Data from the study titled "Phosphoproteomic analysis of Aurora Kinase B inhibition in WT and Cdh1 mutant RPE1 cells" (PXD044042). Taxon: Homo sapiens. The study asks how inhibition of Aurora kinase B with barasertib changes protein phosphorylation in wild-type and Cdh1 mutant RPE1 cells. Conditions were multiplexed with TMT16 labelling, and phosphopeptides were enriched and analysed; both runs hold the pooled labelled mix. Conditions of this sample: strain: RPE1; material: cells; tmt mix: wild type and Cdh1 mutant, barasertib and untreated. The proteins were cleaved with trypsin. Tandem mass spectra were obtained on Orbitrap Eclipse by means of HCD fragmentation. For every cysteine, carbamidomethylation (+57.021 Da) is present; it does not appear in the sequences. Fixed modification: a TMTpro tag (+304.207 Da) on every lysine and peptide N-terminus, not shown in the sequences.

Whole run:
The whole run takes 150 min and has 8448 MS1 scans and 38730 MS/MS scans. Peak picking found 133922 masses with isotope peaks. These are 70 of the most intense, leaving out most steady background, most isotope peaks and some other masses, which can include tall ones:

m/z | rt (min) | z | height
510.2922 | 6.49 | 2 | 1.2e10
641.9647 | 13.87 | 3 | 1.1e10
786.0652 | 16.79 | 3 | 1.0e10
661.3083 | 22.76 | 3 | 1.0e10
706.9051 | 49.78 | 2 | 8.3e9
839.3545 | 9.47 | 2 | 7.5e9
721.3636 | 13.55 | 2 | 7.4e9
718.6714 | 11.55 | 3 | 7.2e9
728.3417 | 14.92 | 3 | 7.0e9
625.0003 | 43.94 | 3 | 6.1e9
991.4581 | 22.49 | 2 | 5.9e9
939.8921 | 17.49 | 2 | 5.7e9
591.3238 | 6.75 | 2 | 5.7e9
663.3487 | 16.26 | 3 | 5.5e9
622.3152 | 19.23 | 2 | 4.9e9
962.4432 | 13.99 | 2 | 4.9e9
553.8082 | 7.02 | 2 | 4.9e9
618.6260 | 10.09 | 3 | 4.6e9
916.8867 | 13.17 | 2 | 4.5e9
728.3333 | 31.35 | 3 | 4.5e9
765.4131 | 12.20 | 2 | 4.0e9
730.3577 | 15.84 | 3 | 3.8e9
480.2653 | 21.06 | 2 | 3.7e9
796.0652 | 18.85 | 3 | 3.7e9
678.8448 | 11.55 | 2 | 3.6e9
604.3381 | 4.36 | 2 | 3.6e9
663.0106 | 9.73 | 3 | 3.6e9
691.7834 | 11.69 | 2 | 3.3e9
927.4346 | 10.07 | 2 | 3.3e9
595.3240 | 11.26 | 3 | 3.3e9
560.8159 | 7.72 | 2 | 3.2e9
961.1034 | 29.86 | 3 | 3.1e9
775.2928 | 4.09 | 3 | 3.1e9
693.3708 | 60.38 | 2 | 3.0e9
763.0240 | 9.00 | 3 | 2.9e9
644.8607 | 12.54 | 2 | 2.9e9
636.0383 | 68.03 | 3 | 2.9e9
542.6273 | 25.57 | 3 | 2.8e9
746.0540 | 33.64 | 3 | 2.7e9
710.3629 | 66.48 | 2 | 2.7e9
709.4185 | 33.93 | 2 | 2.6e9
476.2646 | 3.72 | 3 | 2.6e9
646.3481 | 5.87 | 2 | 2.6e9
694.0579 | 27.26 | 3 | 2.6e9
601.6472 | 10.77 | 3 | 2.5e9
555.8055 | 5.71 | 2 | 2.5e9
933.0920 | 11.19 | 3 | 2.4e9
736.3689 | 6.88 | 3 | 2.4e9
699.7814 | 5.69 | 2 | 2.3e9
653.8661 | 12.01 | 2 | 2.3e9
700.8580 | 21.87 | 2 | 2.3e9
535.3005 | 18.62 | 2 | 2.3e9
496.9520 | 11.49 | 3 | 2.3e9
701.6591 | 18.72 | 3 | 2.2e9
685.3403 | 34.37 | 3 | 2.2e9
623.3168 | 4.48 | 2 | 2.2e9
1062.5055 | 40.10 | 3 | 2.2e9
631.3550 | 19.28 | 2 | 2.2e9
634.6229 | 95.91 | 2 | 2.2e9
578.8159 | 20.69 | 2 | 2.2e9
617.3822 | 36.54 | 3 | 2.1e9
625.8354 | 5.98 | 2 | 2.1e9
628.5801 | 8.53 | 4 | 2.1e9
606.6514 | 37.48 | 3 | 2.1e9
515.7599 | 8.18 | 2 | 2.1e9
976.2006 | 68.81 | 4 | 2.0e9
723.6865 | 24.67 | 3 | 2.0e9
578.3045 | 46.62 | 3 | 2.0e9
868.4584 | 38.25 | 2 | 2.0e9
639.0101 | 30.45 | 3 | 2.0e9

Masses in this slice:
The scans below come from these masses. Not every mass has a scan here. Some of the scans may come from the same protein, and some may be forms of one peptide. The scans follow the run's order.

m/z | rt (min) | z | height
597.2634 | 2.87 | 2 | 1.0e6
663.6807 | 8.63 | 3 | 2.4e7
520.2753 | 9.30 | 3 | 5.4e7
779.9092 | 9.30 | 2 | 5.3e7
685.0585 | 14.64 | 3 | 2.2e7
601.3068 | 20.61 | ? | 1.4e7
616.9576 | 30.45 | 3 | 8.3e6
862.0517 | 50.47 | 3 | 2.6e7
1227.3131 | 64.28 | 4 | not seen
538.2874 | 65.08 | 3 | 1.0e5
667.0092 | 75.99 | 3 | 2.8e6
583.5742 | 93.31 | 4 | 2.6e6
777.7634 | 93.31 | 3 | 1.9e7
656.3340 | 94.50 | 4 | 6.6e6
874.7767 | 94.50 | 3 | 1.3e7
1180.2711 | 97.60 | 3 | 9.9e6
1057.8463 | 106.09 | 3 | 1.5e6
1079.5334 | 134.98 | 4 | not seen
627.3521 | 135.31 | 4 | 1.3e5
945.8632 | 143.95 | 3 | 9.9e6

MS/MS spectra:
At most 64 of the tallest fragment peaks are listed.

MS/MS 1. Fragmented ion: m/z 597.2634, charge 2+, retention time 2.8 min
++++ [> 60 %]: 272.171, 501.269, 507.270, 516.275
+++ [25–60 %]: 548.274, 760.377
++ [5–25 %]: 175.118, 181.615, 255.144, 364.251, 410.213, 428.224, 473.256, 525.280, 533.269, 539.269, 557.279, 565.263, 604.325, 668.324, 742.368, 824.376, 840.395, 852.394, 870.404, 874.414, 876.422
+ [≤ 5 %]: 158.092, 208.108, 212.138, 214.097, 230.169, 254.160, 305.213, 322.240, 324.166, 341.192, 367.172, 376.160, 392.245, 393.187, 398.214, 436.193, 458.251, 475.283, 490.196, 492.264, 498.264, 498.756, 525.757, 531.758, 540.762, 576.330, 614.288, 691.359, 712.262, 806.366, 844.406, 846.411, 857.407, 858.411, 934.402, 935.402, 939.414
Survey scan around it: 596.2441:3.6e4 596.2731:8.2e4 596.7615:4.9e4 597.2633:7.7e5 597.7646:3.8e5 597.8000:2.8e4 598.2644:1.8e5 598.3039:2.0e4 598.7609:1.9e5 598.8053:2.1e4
Peak identities: y1 +R at 175.118, y2 +P at 272.171, b1 +S at 392.245, b3 +M(ox)E at 668.324, y1-NH3 at 158.092, y2-H2O at 254.160, y2-NH3 at 255.144, y3-H3PO4 at 341.192, y4-H3PO4 at 428.224, y5-H3PO4 at 557.279, b2-CH4SO at 475.283, b3-CH4SO at 604.325, b4-CH4SO at 691.359, b5-H3PO4 at 824.376, a1 at 364.251, precursor-H3PO4++ at 548.274, precursor-CH4SO++ at 565.263, intact tag at 305.213
Likeliest peptide: SM(ox)ESS(ph)PR [0.90]
Protein: Lysine-rich nucleolar protein 1 (KNOP1, Q1ED39)

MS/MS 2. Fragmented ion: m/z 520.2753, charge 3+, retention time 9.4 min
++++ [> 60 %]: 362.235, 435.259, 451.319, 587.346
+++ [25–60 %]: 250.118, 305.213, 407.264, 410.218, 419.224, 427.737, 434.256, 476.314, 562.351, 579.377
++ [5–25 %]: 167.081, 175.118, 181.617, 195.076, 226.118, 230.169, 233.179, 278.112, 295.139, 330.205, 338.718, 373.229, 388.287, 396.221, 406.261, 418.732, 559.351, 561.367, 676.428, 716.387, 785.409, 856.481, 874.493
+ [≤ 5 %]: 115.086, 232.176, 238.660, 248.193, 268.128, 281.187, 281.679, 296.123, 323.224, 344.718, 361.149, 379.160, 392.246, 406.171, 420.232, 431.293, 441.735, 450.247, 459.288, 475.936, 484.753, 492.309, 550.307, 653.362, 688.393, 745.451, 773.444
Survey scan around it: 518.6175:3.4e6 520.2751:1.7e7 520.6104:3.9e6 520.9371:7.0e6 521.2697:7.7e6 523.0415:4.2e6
Peak identities: y1 +K at 451.319, y2 +Q at 579.377, y3 +P at 676.428, y3++ at 338.718, b1 +G at 362.235, b2 +P at 459.288, b3 +Q at 587.346, b4 +E at 716.387, y2-H2O at 561.367, y2-NH3 at 562.351, y2-NH3++ at 281.679, y3-NH3++ at 330.205, y4-H3PO4 at 745.451, y4-H3PO4++ at 373.229, y5-H3PO4 at 874.493, y7-H3PO4++ at 550.307, b5-H3PO4 at 785.409, a2 at 431.293, a3 at 559.351, a4 at 688.393, internal PQ at 226.118, intact tag at 305.213
Likeliest peptide: GPQES(ph)PQK [0.99]
Protein: Serine/threonine-protein kinase 11-interacting protein (STK11IP, Q8N1F8)

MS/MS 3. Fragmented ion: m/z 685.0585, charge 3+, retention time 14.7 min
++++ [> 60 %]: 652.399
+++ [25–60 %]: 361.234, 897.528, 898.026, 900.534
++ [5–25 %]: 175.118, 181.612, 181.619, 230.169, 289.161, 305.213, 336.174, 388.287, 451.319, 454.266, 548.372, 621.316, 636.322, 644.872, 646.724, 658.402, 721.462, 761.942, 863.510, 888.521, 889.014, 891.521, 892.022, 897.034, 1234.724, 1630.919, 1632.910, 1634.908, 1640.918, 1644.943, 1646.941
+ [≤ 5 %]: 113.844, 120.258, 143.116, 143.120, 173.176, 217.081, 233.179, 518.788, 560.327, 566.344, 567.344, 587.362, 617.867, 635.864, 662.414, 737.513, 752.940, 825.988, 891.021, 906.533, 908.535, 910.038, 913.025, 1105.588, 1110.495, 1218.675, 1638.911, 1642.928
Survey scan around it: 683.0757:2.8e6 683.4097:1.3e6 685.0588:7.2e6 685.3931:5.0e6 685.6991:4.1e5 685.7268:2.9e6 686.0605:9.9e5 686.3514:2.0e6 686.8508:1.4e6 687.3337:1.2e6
Peak identities: y1 +K at 451.319, y3 +NR at 721.462, y3++ at 361.234, y5++ +AD at 454.266, y6++ +E at 518.788, b1 +K at 737.513, y7-H3PO4 at 1105.588, y8-H3PO4 at 1218.675, b6-H3PO4 at 1234.724, b6-H3PO4++ at 617.867, b8-H3PO4++ at 752.940, precursor-H3PO4+++ at 652.399, intact tag at 305.213
Likeliest peptide: KLS(ph)EADNRK [0.99]
Protein: Translocon-associated protein subunit gamma (SSR3, Q9UNL2)

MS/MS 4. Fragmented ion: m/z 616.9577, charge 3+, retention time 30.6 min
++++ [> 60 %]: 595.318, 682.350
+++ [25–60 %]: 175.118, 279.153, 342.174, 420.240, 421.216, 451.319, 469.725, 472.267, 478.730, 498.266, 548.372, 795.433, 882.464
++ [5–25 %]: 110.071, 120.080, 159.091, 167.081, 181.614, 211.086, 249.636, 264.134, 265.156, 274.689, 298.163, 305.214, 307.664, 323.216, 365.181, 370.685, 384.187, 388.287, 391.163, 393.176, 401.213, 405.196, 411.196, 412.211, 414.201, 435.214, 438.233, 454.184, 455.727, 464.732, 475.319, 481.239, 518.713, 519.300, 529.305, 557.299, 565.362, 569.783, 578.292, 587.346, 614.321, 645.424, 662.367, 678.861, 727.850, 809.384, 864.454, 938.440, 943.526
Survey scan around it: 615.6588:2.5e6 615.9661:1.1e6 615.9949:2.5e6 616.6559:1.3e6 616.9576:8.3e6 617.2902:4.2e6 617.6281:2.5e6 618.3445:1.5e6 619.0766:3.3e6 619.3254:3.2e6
Peak identities: y1 +R at 175.118, y3 +PE at 401.213, y4 +P at 498.266, y4++ at 249.636, y5 +P at 595.318, y5++ at 298.163, y6 +S at 682.350, y7 +L at 795.433, y8 +S at 882.464, b1 +D at 420.240, b2 +H at 557.299, b2++ at 279.153, b3 +G at 614.321, b3++ at 307.664, b4++ +S(ph) at 391.163, y3-NH3 at 384.187, y4-NH3 at 481.239, y5-NH3 at 578.292, y8-H2O at 864.454, b4-H3PO4++ at 342.174, b5-H3PO4++ at 435.214, b6-H3PO4++ at 478.730, b6-H2O++ at 518.713, a2 at 529.305, imm. H at 110.071, imm. W at 159.091, intact tag at 305.214
Likeliest peptide: DHGS(ph)WSLSPPPER [0.99]
Protein: Serine/threonine-protein kinase 11-interacting protein (STK11IP, Q8N1F8)

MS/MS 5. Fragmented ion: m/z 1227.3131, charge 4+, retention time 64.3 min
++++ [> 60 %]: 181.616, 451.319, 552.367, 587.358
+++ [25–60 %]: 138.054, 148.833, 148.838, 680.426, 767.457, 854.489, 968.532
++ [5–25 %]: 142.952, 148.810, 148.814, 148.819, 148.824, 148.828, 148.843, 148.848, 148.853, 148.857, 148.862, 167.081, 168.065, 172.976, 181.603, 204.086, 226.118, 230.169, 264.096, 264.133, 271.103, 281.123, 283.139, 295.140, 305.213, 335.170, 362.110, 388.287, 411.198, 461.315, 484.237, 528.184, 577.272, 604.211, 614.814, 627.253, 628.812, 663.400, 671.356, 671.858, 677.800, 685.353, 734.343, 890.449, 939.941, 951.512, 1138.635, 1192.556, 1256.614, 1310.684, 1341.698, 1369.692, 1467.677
Peak identities: nothing assigned
Likeliest peptide: no confident match

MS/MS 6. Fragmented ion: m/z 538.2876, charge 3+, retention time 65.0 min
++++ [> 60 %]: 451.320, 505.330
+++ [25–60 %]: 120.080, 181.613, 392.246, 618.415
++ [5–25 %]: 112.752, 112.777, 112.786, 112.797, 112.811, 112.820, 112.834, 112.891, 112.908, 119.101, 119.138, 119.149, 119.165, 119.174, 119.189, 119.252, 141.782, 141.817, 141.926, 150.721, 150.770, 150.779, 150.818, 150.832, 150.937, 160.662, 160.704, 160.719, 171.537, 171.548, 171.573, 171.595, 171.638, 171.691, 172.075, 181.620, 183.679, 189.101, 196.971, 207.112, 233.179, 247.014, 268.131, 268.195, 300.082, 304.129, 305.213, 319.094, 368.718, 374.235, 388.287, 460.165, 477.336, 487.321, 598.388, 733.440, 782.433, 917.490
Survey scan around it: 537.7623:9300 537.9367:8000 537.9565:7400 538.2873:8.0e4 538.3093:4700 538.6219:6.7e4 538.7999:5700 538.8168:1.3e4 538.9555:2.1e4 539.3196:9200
Peak identities: y1 +K at 451.320, y2 +F at 598.388, b1 +S at 392.246, b2 +I at 505.330, b3 +L at 618.415, b4 +D at 733.440, y4-H3PO4 at 782.433, b2-H2O at 487.321, b6-H3PO4 at 917.490, a2 at 477.336, imm. F at 120.080, intact tag at 305.213
Likeliest peptide: SILDDS(ph)FK [0.99]
Protein: Hephaestin (HEPH, Q9BQS7)

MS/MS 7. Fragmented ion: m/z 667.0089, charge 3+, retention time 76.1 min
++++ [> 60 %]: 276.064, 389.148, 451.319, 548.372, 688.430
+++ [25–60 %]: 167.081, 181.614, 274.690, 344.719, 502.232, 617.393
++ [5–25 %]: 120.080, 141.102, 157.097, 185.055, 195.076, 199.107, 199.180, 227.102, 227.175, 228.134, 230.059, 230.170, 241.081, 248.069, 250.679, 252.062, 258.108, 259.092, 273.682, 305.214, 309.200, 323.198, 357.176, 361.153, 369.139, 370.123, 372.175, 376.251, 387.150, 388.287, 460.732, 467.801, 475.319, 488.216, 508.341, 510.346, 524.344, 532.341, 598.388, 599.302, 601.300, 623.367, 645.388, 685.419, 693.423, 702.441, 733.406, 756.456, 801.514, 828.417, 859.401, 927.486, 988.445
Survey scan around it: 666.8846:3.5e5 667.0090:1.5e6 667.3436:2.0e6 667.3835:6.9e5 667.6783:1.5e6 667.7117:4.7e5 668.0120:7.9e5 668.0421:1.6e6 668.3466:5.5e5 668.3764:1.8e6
Peak identities: nothing assigned
Likeliest peptide: unassigned

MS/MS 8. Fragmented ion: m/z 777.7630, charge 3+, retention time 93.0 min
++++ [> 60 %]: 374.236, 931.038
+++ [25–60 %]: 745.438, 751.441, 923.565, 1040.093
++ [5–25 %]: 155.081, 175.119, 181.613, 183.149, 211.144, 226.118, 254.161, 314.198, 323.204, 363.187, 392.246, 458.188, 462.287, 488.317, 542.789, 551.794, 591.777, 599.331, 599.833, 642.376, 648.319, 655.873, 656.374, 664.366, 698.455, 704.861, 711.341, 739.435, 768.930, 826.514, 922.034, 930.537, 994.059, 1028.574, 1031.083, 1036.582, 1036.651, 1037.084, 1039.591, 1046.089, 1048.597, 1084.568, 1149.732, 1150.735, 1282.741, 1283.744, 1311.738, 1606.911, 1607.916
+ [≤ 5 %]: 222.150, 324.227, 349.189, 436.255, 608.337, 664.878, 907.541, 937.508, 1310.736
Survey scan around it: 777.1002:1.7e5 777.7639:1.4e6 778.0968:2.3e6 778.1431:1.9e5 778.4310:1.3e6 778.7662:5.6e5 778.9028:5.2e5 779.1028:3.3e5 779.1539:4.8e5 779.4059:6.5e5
Peak identities: y1 +R at 175.119, y4 +LSL at 488.317, y6 +PI at 698.455, y8 +GA at 826.514, y9 +P at 923.565, y9++ at 462.287, y10 +L at 1036.651, y11 +L at 1149.732, y16 at 1606.911, y18++ +PR at 930.537, b3++ +S(ph)PR at 363.187, b8++ at 591.777, b9++ +L at 648.319, b10++ +L at 704.861, b3-H3PO4++ at 314.198, b8-H3PO4 at 1084.568, b8-H3PO4++ at 542.789, b9-H3PO4++ at 599.331, b10-H3PO4 at 1310.736, b10-H3PO4++ at 655.873, internal PGA at 226.118, internal LLP at 324.227, internal PGAPI at 436.255, internal PTGSD at 458.188, b9-H3PO4++ iso1 at 599.833, b10-H3PO4++ iso1 at 656.374, y11 iso1 at 1150.735, b10-H3PO4 iso1 at 1311.738
Likeliest peptide: S(ph)PRPTGSDLLPGAPILSLR [0.99]
Protein: Serine/threonine-protein kinase 11-interacting protein (STK11IP, Q8N1F8)

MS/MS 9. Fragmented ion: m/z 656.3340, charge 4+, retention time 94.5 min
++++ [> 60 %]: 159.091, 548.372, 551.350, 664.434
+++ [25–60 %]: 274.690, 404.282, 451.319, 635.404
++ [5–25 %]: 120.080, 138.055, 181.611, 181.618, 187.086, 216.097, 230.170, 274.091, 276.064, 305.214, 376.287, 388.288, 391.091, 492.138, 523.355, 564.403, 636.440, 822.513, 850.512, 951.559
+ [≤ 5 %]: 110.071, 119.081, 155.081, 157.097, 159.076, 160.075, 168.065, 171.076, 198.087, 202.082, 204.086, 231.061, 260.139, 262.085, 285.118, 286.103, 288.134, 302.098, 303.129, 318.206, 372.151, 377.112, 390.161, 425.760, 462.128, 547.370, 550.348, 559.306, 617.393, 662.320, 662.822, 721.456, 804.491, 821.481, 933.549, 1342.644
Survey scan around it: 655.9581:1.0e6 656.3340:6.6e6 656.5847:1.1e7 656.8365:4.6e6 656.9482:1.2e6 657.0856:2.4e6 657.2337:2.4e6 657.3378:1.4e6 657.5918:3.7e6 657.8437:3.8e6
Peak identities: y1 +K at 451.319, y2 +P at 548.372, y2++ at 274.690, y3 +S at 635.404, y3++ at 318.206, y4 +W at 821.481, b1 +V at 404.282, b2 +F at 551.350, b3 +I at 664.434, b4 +W at 850.512, b5 +T at 951.559, y3-H2O at 617.393, b5-H2O at 933.549, a1 at 376.287, a2 at 523.355, a3 at 636.440, a4 at 822.513, internal AS at 159.076, internal NT-H2O at 198.087, internal SN at 202.082, internal NT at 216.097, internal DD at 231.061, internal WT-CO at 260.139, internal TC at 262.085, internal CD at 276.064, internal SNT-H2O at 285.118, internal WT at 288.134, internal DDA at 302.098, internal SNT at 303.129, internal TCD at 377.112, internal SSNT at 390.161, internal CDD at 391.091, internal CDDA at 462.128, internal TCDD at 492.138, imm. F at 120.080, imm. W at 159.091, intact tag at 305.214
Likeliest peptide: VFIWTCDDASSNTWSPK [0.99]
Protein: Protein SEC13 homolog (SEC13, P55735)

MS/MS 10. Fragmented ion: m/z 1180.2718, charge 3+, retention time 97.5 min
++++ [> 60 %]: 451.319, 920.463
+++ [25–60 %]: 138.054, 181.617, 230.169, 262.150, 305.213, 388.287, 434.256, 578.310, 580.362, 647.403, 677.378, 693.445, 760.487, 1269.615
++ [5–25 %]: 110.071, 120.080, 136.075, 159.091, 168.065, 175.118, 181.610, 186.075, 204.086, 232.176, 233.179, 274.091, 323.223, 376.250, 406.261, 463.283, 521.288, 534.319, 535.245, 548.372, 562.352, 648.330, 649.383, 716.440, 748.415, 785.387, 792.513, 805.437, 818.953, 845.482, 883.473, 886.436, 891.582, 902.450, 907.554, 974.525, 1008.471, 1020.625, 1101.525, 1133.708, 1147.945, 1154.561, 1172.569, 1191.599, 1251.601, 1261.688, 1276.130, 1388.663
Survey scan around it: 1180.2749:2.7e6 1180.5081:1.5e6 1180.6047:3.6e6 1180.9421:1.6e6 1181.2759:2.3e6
Peak identities: y1 +K at 451.319, y2 +E at 580.362, y3 +L at 693.445, y4 +V at 792.513, y5 +V at 891.582, y6 +E at 1020.625, y7 +L at 1133.708, b1 +E at 434.256, b2 +S at 521.288, b3 +G at 578.310, b4 +V at 677.378, b5 +A at 748.415, b6 +G at 805.437, b7 +D at 920.463, y2-H2O at 562.352, b7-H2O at 902.450, b16-H3PO4++ at 1154.561, a1 at 406.261, a4 at 649.383, internal PWK at 716.440, internal PWKE at 845.482, internal PWKEE at 974.525, imm. W at 159.091, intact tag at 305.213
Likeliest peptide: ESGVAGDPWKEET(ph)DTDLEVVLEK [0.55]; alternatively ESGVAGDPWKEETDT(ph)DLEVVLEK [0.45]
Protein: Lysine-rich nucleolar protein 1 (KNOP1, Q1ED39)

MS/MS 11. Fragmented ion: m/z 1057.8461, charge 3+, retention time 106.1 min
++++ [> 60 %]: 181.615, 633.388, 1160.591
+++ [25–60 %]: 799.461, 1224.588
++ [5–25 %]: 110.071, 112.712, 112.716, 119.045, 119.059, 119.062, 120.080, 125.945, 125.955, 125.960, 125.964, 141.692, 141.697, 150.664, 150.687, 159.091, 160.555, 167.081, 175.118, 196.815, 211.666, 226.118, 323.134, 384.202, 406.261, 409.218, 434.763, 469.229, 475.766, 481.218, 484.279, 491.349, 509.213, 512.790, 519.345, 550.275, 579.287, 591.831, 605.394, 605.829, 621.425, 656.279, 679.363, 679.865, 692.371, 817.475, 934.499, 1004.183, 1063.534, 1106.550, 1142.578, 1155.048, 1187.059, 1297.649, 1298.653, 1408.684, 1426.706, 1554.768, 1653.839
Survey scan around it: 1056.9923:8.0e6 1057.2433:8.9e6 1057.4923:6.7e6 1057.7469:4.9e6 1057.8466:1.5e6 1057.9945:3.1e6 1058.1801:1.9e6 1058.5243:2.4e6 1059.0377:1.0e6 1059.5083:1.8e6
Peak identities: y1 +R at 175.118, y3 +SF at 409.218, y10 at 1224.588, b1 +T at 406.261, b2 +L at 519.345, b3 +N at 633.388, b11 at 1554.768, y5-CH4SO at 579.287, y6-CH4SO at 692.371, y8-CH4SO at 934.499, y9-CH4SO at 1063.534, y10-CH4SO at 1160.591, y11-CH4SO at 1297.649, b5-H3PO4 at 799.461, a2 at 491.349, a3 at 605.394, internal PAG at 226.118, internal PELE at 469.229, imm. H at 110.071, imm. F at 120.080, imm. W at 159.091, y11-CH4SO iso1 at 1298.653
Likeliest peptide: TLNPS(ph)PAGWFVQQHPELELM(ox)SSFR [0.90]
Protein: Serine/threonine-protein kinase 11-interacting protein (STK11IP, Q8N1F8)

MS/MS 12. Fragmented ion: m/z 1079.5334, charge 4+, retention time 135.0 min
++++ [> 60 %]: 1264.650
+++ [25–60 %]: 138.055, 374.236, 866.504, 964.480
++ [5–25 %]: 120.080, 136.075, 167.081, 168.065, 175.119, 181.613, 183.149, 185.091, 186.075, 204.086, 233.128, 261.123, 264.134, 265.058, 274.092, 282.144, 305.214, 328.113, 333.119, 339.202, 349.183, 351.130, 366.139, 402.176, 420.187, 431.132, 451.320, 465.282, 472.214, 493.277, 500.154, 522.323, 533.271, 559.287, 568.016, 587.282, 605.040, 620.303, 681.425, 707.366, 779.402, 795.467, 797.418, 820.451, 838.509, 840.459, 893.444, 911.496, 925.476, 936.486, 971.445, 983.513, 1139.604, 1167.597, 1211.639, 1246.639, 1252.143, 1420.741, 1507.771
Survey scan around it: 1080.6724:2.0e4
Peak identities: y1 +R at 175.119, y3 +SS at 349.183, y7 at 707.366, y8 +L at 820.451, y9 +Y at 983.513, y11 +SP at 1167.597, y12 +P at 1264.650, y14 +GV at 1420.741, y15 +S at 1507.771, y25++ at 1252.143, b1 +S(ph) at 472.214, b4 +PPL at 779.402, b6 +GG at 893.444, b7 +A at 964.480, y12-H2O at 1246.639, b4-H3PO4 at 681.425, b6-H3PO4 at 795.467, b7-H3PO4 at 866.504, a7 at 936.486, internal PPS-H2O at 264.134, internal PPS at 282.144, internal PLQ at 339.202, internal PPLGGA at 493.277, internal PPSTGF at 587.282, imm. F at 120.080, imm. Y at 136.075, intact tag at 305.214
Likeliest peptide: S(ph)PPLGGAPS(ph)PSSLSLPPSTGFPLQASGVPSPYLSSLASSR [0.60]; alternatively S(ph)PPLGGAPSPSS(ph)LSLPPSTGFPLQASGVPSPYLSSLASSR [0.10]; alternatively S(ph)PPLGGAPSPS(ph)SLSLPPSTGFPLQASGVPSPYLSSLASSR [0.10]; alternatively S(ph)PPLGGAPSPSSLS(ph)LPPSTGFPLQASGVPSPYLSSLASSR [0.10]
Protein: INO80 complex subunit E (INO80E, Q8NBZ0)

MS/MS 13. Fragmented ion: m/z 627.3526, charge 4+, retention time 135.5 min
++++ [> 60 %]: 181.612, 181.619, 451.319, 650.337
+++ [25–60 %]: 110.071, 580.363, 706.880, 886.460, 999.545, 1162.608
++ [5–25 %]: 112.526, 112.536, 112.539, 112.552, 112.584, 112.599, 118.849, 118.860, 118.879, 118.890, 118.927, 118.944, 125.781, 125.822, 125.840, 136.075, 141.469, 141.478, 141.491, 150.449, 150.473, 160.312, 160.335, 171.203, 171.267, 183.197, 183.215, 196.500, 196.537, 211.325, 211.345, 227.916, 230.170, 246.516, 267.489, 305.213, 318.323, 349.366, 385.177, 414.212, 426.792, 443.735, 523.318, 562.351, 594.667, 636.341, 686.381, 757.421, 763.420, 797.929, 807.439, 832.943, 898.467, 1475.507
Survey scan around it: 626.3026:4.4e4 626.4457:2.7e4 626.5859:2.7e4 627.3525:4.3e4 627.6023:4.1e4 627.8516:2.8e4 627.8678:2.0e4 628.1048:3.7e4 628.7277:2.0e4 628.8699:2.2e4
Peak identities: y1 +K at 451.319, y2 +E at 580.363, b2 +AF at 523.318, b3 +Y at 686.381, b4 +A at 757.421, b5 +E at 886.460, b6 +L at 999.545, b7 +Y at 1162.608, b8++ +H at 650.337, b9++ +I at 706.880, b10++ +I at 763.420, y2-H2O at 562.351, b11-H2O++ at 797.929, b13-H2O++ at 898.467, internal LYH at 414.212, imm. H at 110.071, imm. Y at 136.075, intact tag at 305.213
Likeliest peptide: AFYAELYHIISSNLEK [0.99]
Protein: Proteasome activator complex subunit 2 (PSME2, Q9UL46)

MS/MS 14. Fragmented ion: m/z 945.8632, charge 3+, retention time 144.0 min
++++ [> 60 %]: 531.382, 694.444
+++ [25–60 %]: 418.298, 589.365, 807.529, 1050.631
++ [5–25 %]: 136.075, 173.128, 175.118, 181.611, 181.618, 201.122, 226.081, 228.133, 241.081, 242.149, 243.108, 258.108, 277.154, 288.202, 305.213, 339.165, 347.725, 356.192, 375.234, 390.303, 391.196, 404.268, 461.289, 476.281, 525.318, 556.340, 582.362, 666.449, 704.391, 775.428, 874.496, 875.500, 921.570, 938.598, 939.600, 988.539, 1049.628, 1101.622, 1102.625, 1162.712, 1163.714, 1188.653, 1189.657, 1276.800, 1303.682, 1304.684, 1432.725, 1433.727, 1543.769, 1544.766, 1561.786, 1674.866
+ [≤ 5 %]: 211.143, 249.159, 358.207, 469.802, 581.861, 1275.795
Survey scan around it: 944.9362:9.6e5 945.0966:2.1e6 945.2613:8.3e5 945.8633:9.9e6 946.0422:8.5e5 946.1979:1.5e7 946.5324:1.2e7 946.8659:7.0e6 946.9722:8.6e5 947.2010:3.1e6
Peak identities: y1 +R at 175.118, y2 +L at 288.202, y3 +S at 375.234, y4 +T at 476.281, y5 +L at 589.365, y6 +D at 704.391, y7 +A at 775.428, y8 +V at 874.496, y9 +N at 988.539, y10 +L at 1101.622, y11 +S at 1188.653, y12 +D at 1303.682, y13 +E at 1432.725, b1 +I at 418.298, b2 +I at 531.382, b3 +Y at 694.444, b4 +L at 807.529, b5 +N at 921.570, b6 +Q at 1049.628, b7 +L at 1162.712, b8 +L at 1275.795, y3-NH3 at 358.207, a1 at 390.303, a3 at 666.449, internal SL-CO at 173.128, internal SL at 201.122, internal LN at 228.133, internal QL at 242.149, internal NQ at 243.108, internal IY-CO at 249.159, internal QE at 258.108, internal IY at 277.154, internal LNQ at 356.192, internal YLN at 391.196, imm. Y at 136.075, intact tag at 305.213, y8 iso1 at 875.500, b6 iso1 at 1050.631, b7 iso1 at 1163.714, y11 iso1 at 1189.657, b8 iso1 at 1276.800, y12 iso1 at 1304.684
Likeliest peptide: IIYLNQLLQEDSLNVADLTSLR [0.99]
Protein: Proteasome activator complex subunit 2 (PSME2, Q9UL46)

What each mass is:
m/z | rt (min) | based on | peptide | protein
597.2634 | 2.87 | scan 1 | SM(ox)ESS(ph)PR | KNOP1
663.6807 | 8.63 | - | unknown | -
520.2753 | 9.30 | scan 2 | GPQES(ph)PQK | STK11IP
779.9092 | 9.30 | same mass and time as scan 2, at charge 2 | GPQES(ph)PQK | STK11IP
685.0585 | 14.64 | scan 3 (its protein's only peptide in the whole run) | KLS(ph)EADNRK | SSR3 (rests on one peptide)
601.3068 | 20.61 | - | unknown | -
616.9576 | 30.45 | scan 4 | DHGS(ph)WSLSPPPER | STK11IP
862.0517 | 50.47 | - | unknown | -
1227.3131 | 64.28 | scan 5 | unknown | -
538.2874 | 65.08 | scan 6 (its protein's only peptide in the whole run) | SILDDS(ph)FK | HEPH (rests on one peptide)
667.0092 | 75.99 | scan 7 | unknown | -
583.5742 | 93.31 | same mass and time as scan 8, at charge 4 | S(ph)PRPTGSDLLPGAPILSLR | STK11IP
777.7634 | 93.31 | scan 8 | S(ph)PRPTGSDLLPGAPILSLR | STK11IP
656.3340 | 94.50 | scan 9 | VFIWTCDDASSNTWSPK | SEC13
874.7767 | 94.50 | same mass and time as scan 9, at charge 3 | VFIWTCDDASSNTWSPK | SEC13
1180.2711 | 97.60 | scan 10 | ESGVAGDPWKEET(ph)DTDLEVVLEK (site uncertain) | KNOP1
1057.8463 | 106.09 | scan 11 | TLNPS(ph)PAGWFVQQHPELELM(ox)SSFR | STK11IP
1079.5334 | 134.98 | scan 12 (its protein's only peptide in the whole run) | S(ph)PPLGGAPS(ph)PSSLSLPPSTGFPLQASGVPSPYLSSLASSR (site uncertain) | INO80E (rests on one peptide)
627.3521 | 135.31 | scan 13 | AFYAELYHIISSNLEK | PSME2
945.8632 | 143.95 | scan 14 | IIYLNQLLQEDSLNVADLTSLR | PSME2

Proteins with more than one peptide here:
- Scans 1 and 10: 2 peptides of Lysine-rich nucleolar protein 1 (KNOP1, Q1ED39). These scans cover residues 234-240 and 296-318 of its 458 residues.
- Scans 2, 4, 8 and 11: 4 peptides of Serine/threonine-protein kinase 11-interacting protein (STK11IP, Q8N1F8). These scans cover residues 400-423, 478-485, 599-617 and 770-782 of its 1088 residues.
- Scans 13 and 14: 2 peptides of Proteasome activator complex subunit 2 (PSME2, Q9UL46). These scans cover residues 40-61 and 211-226 of its 239 residues.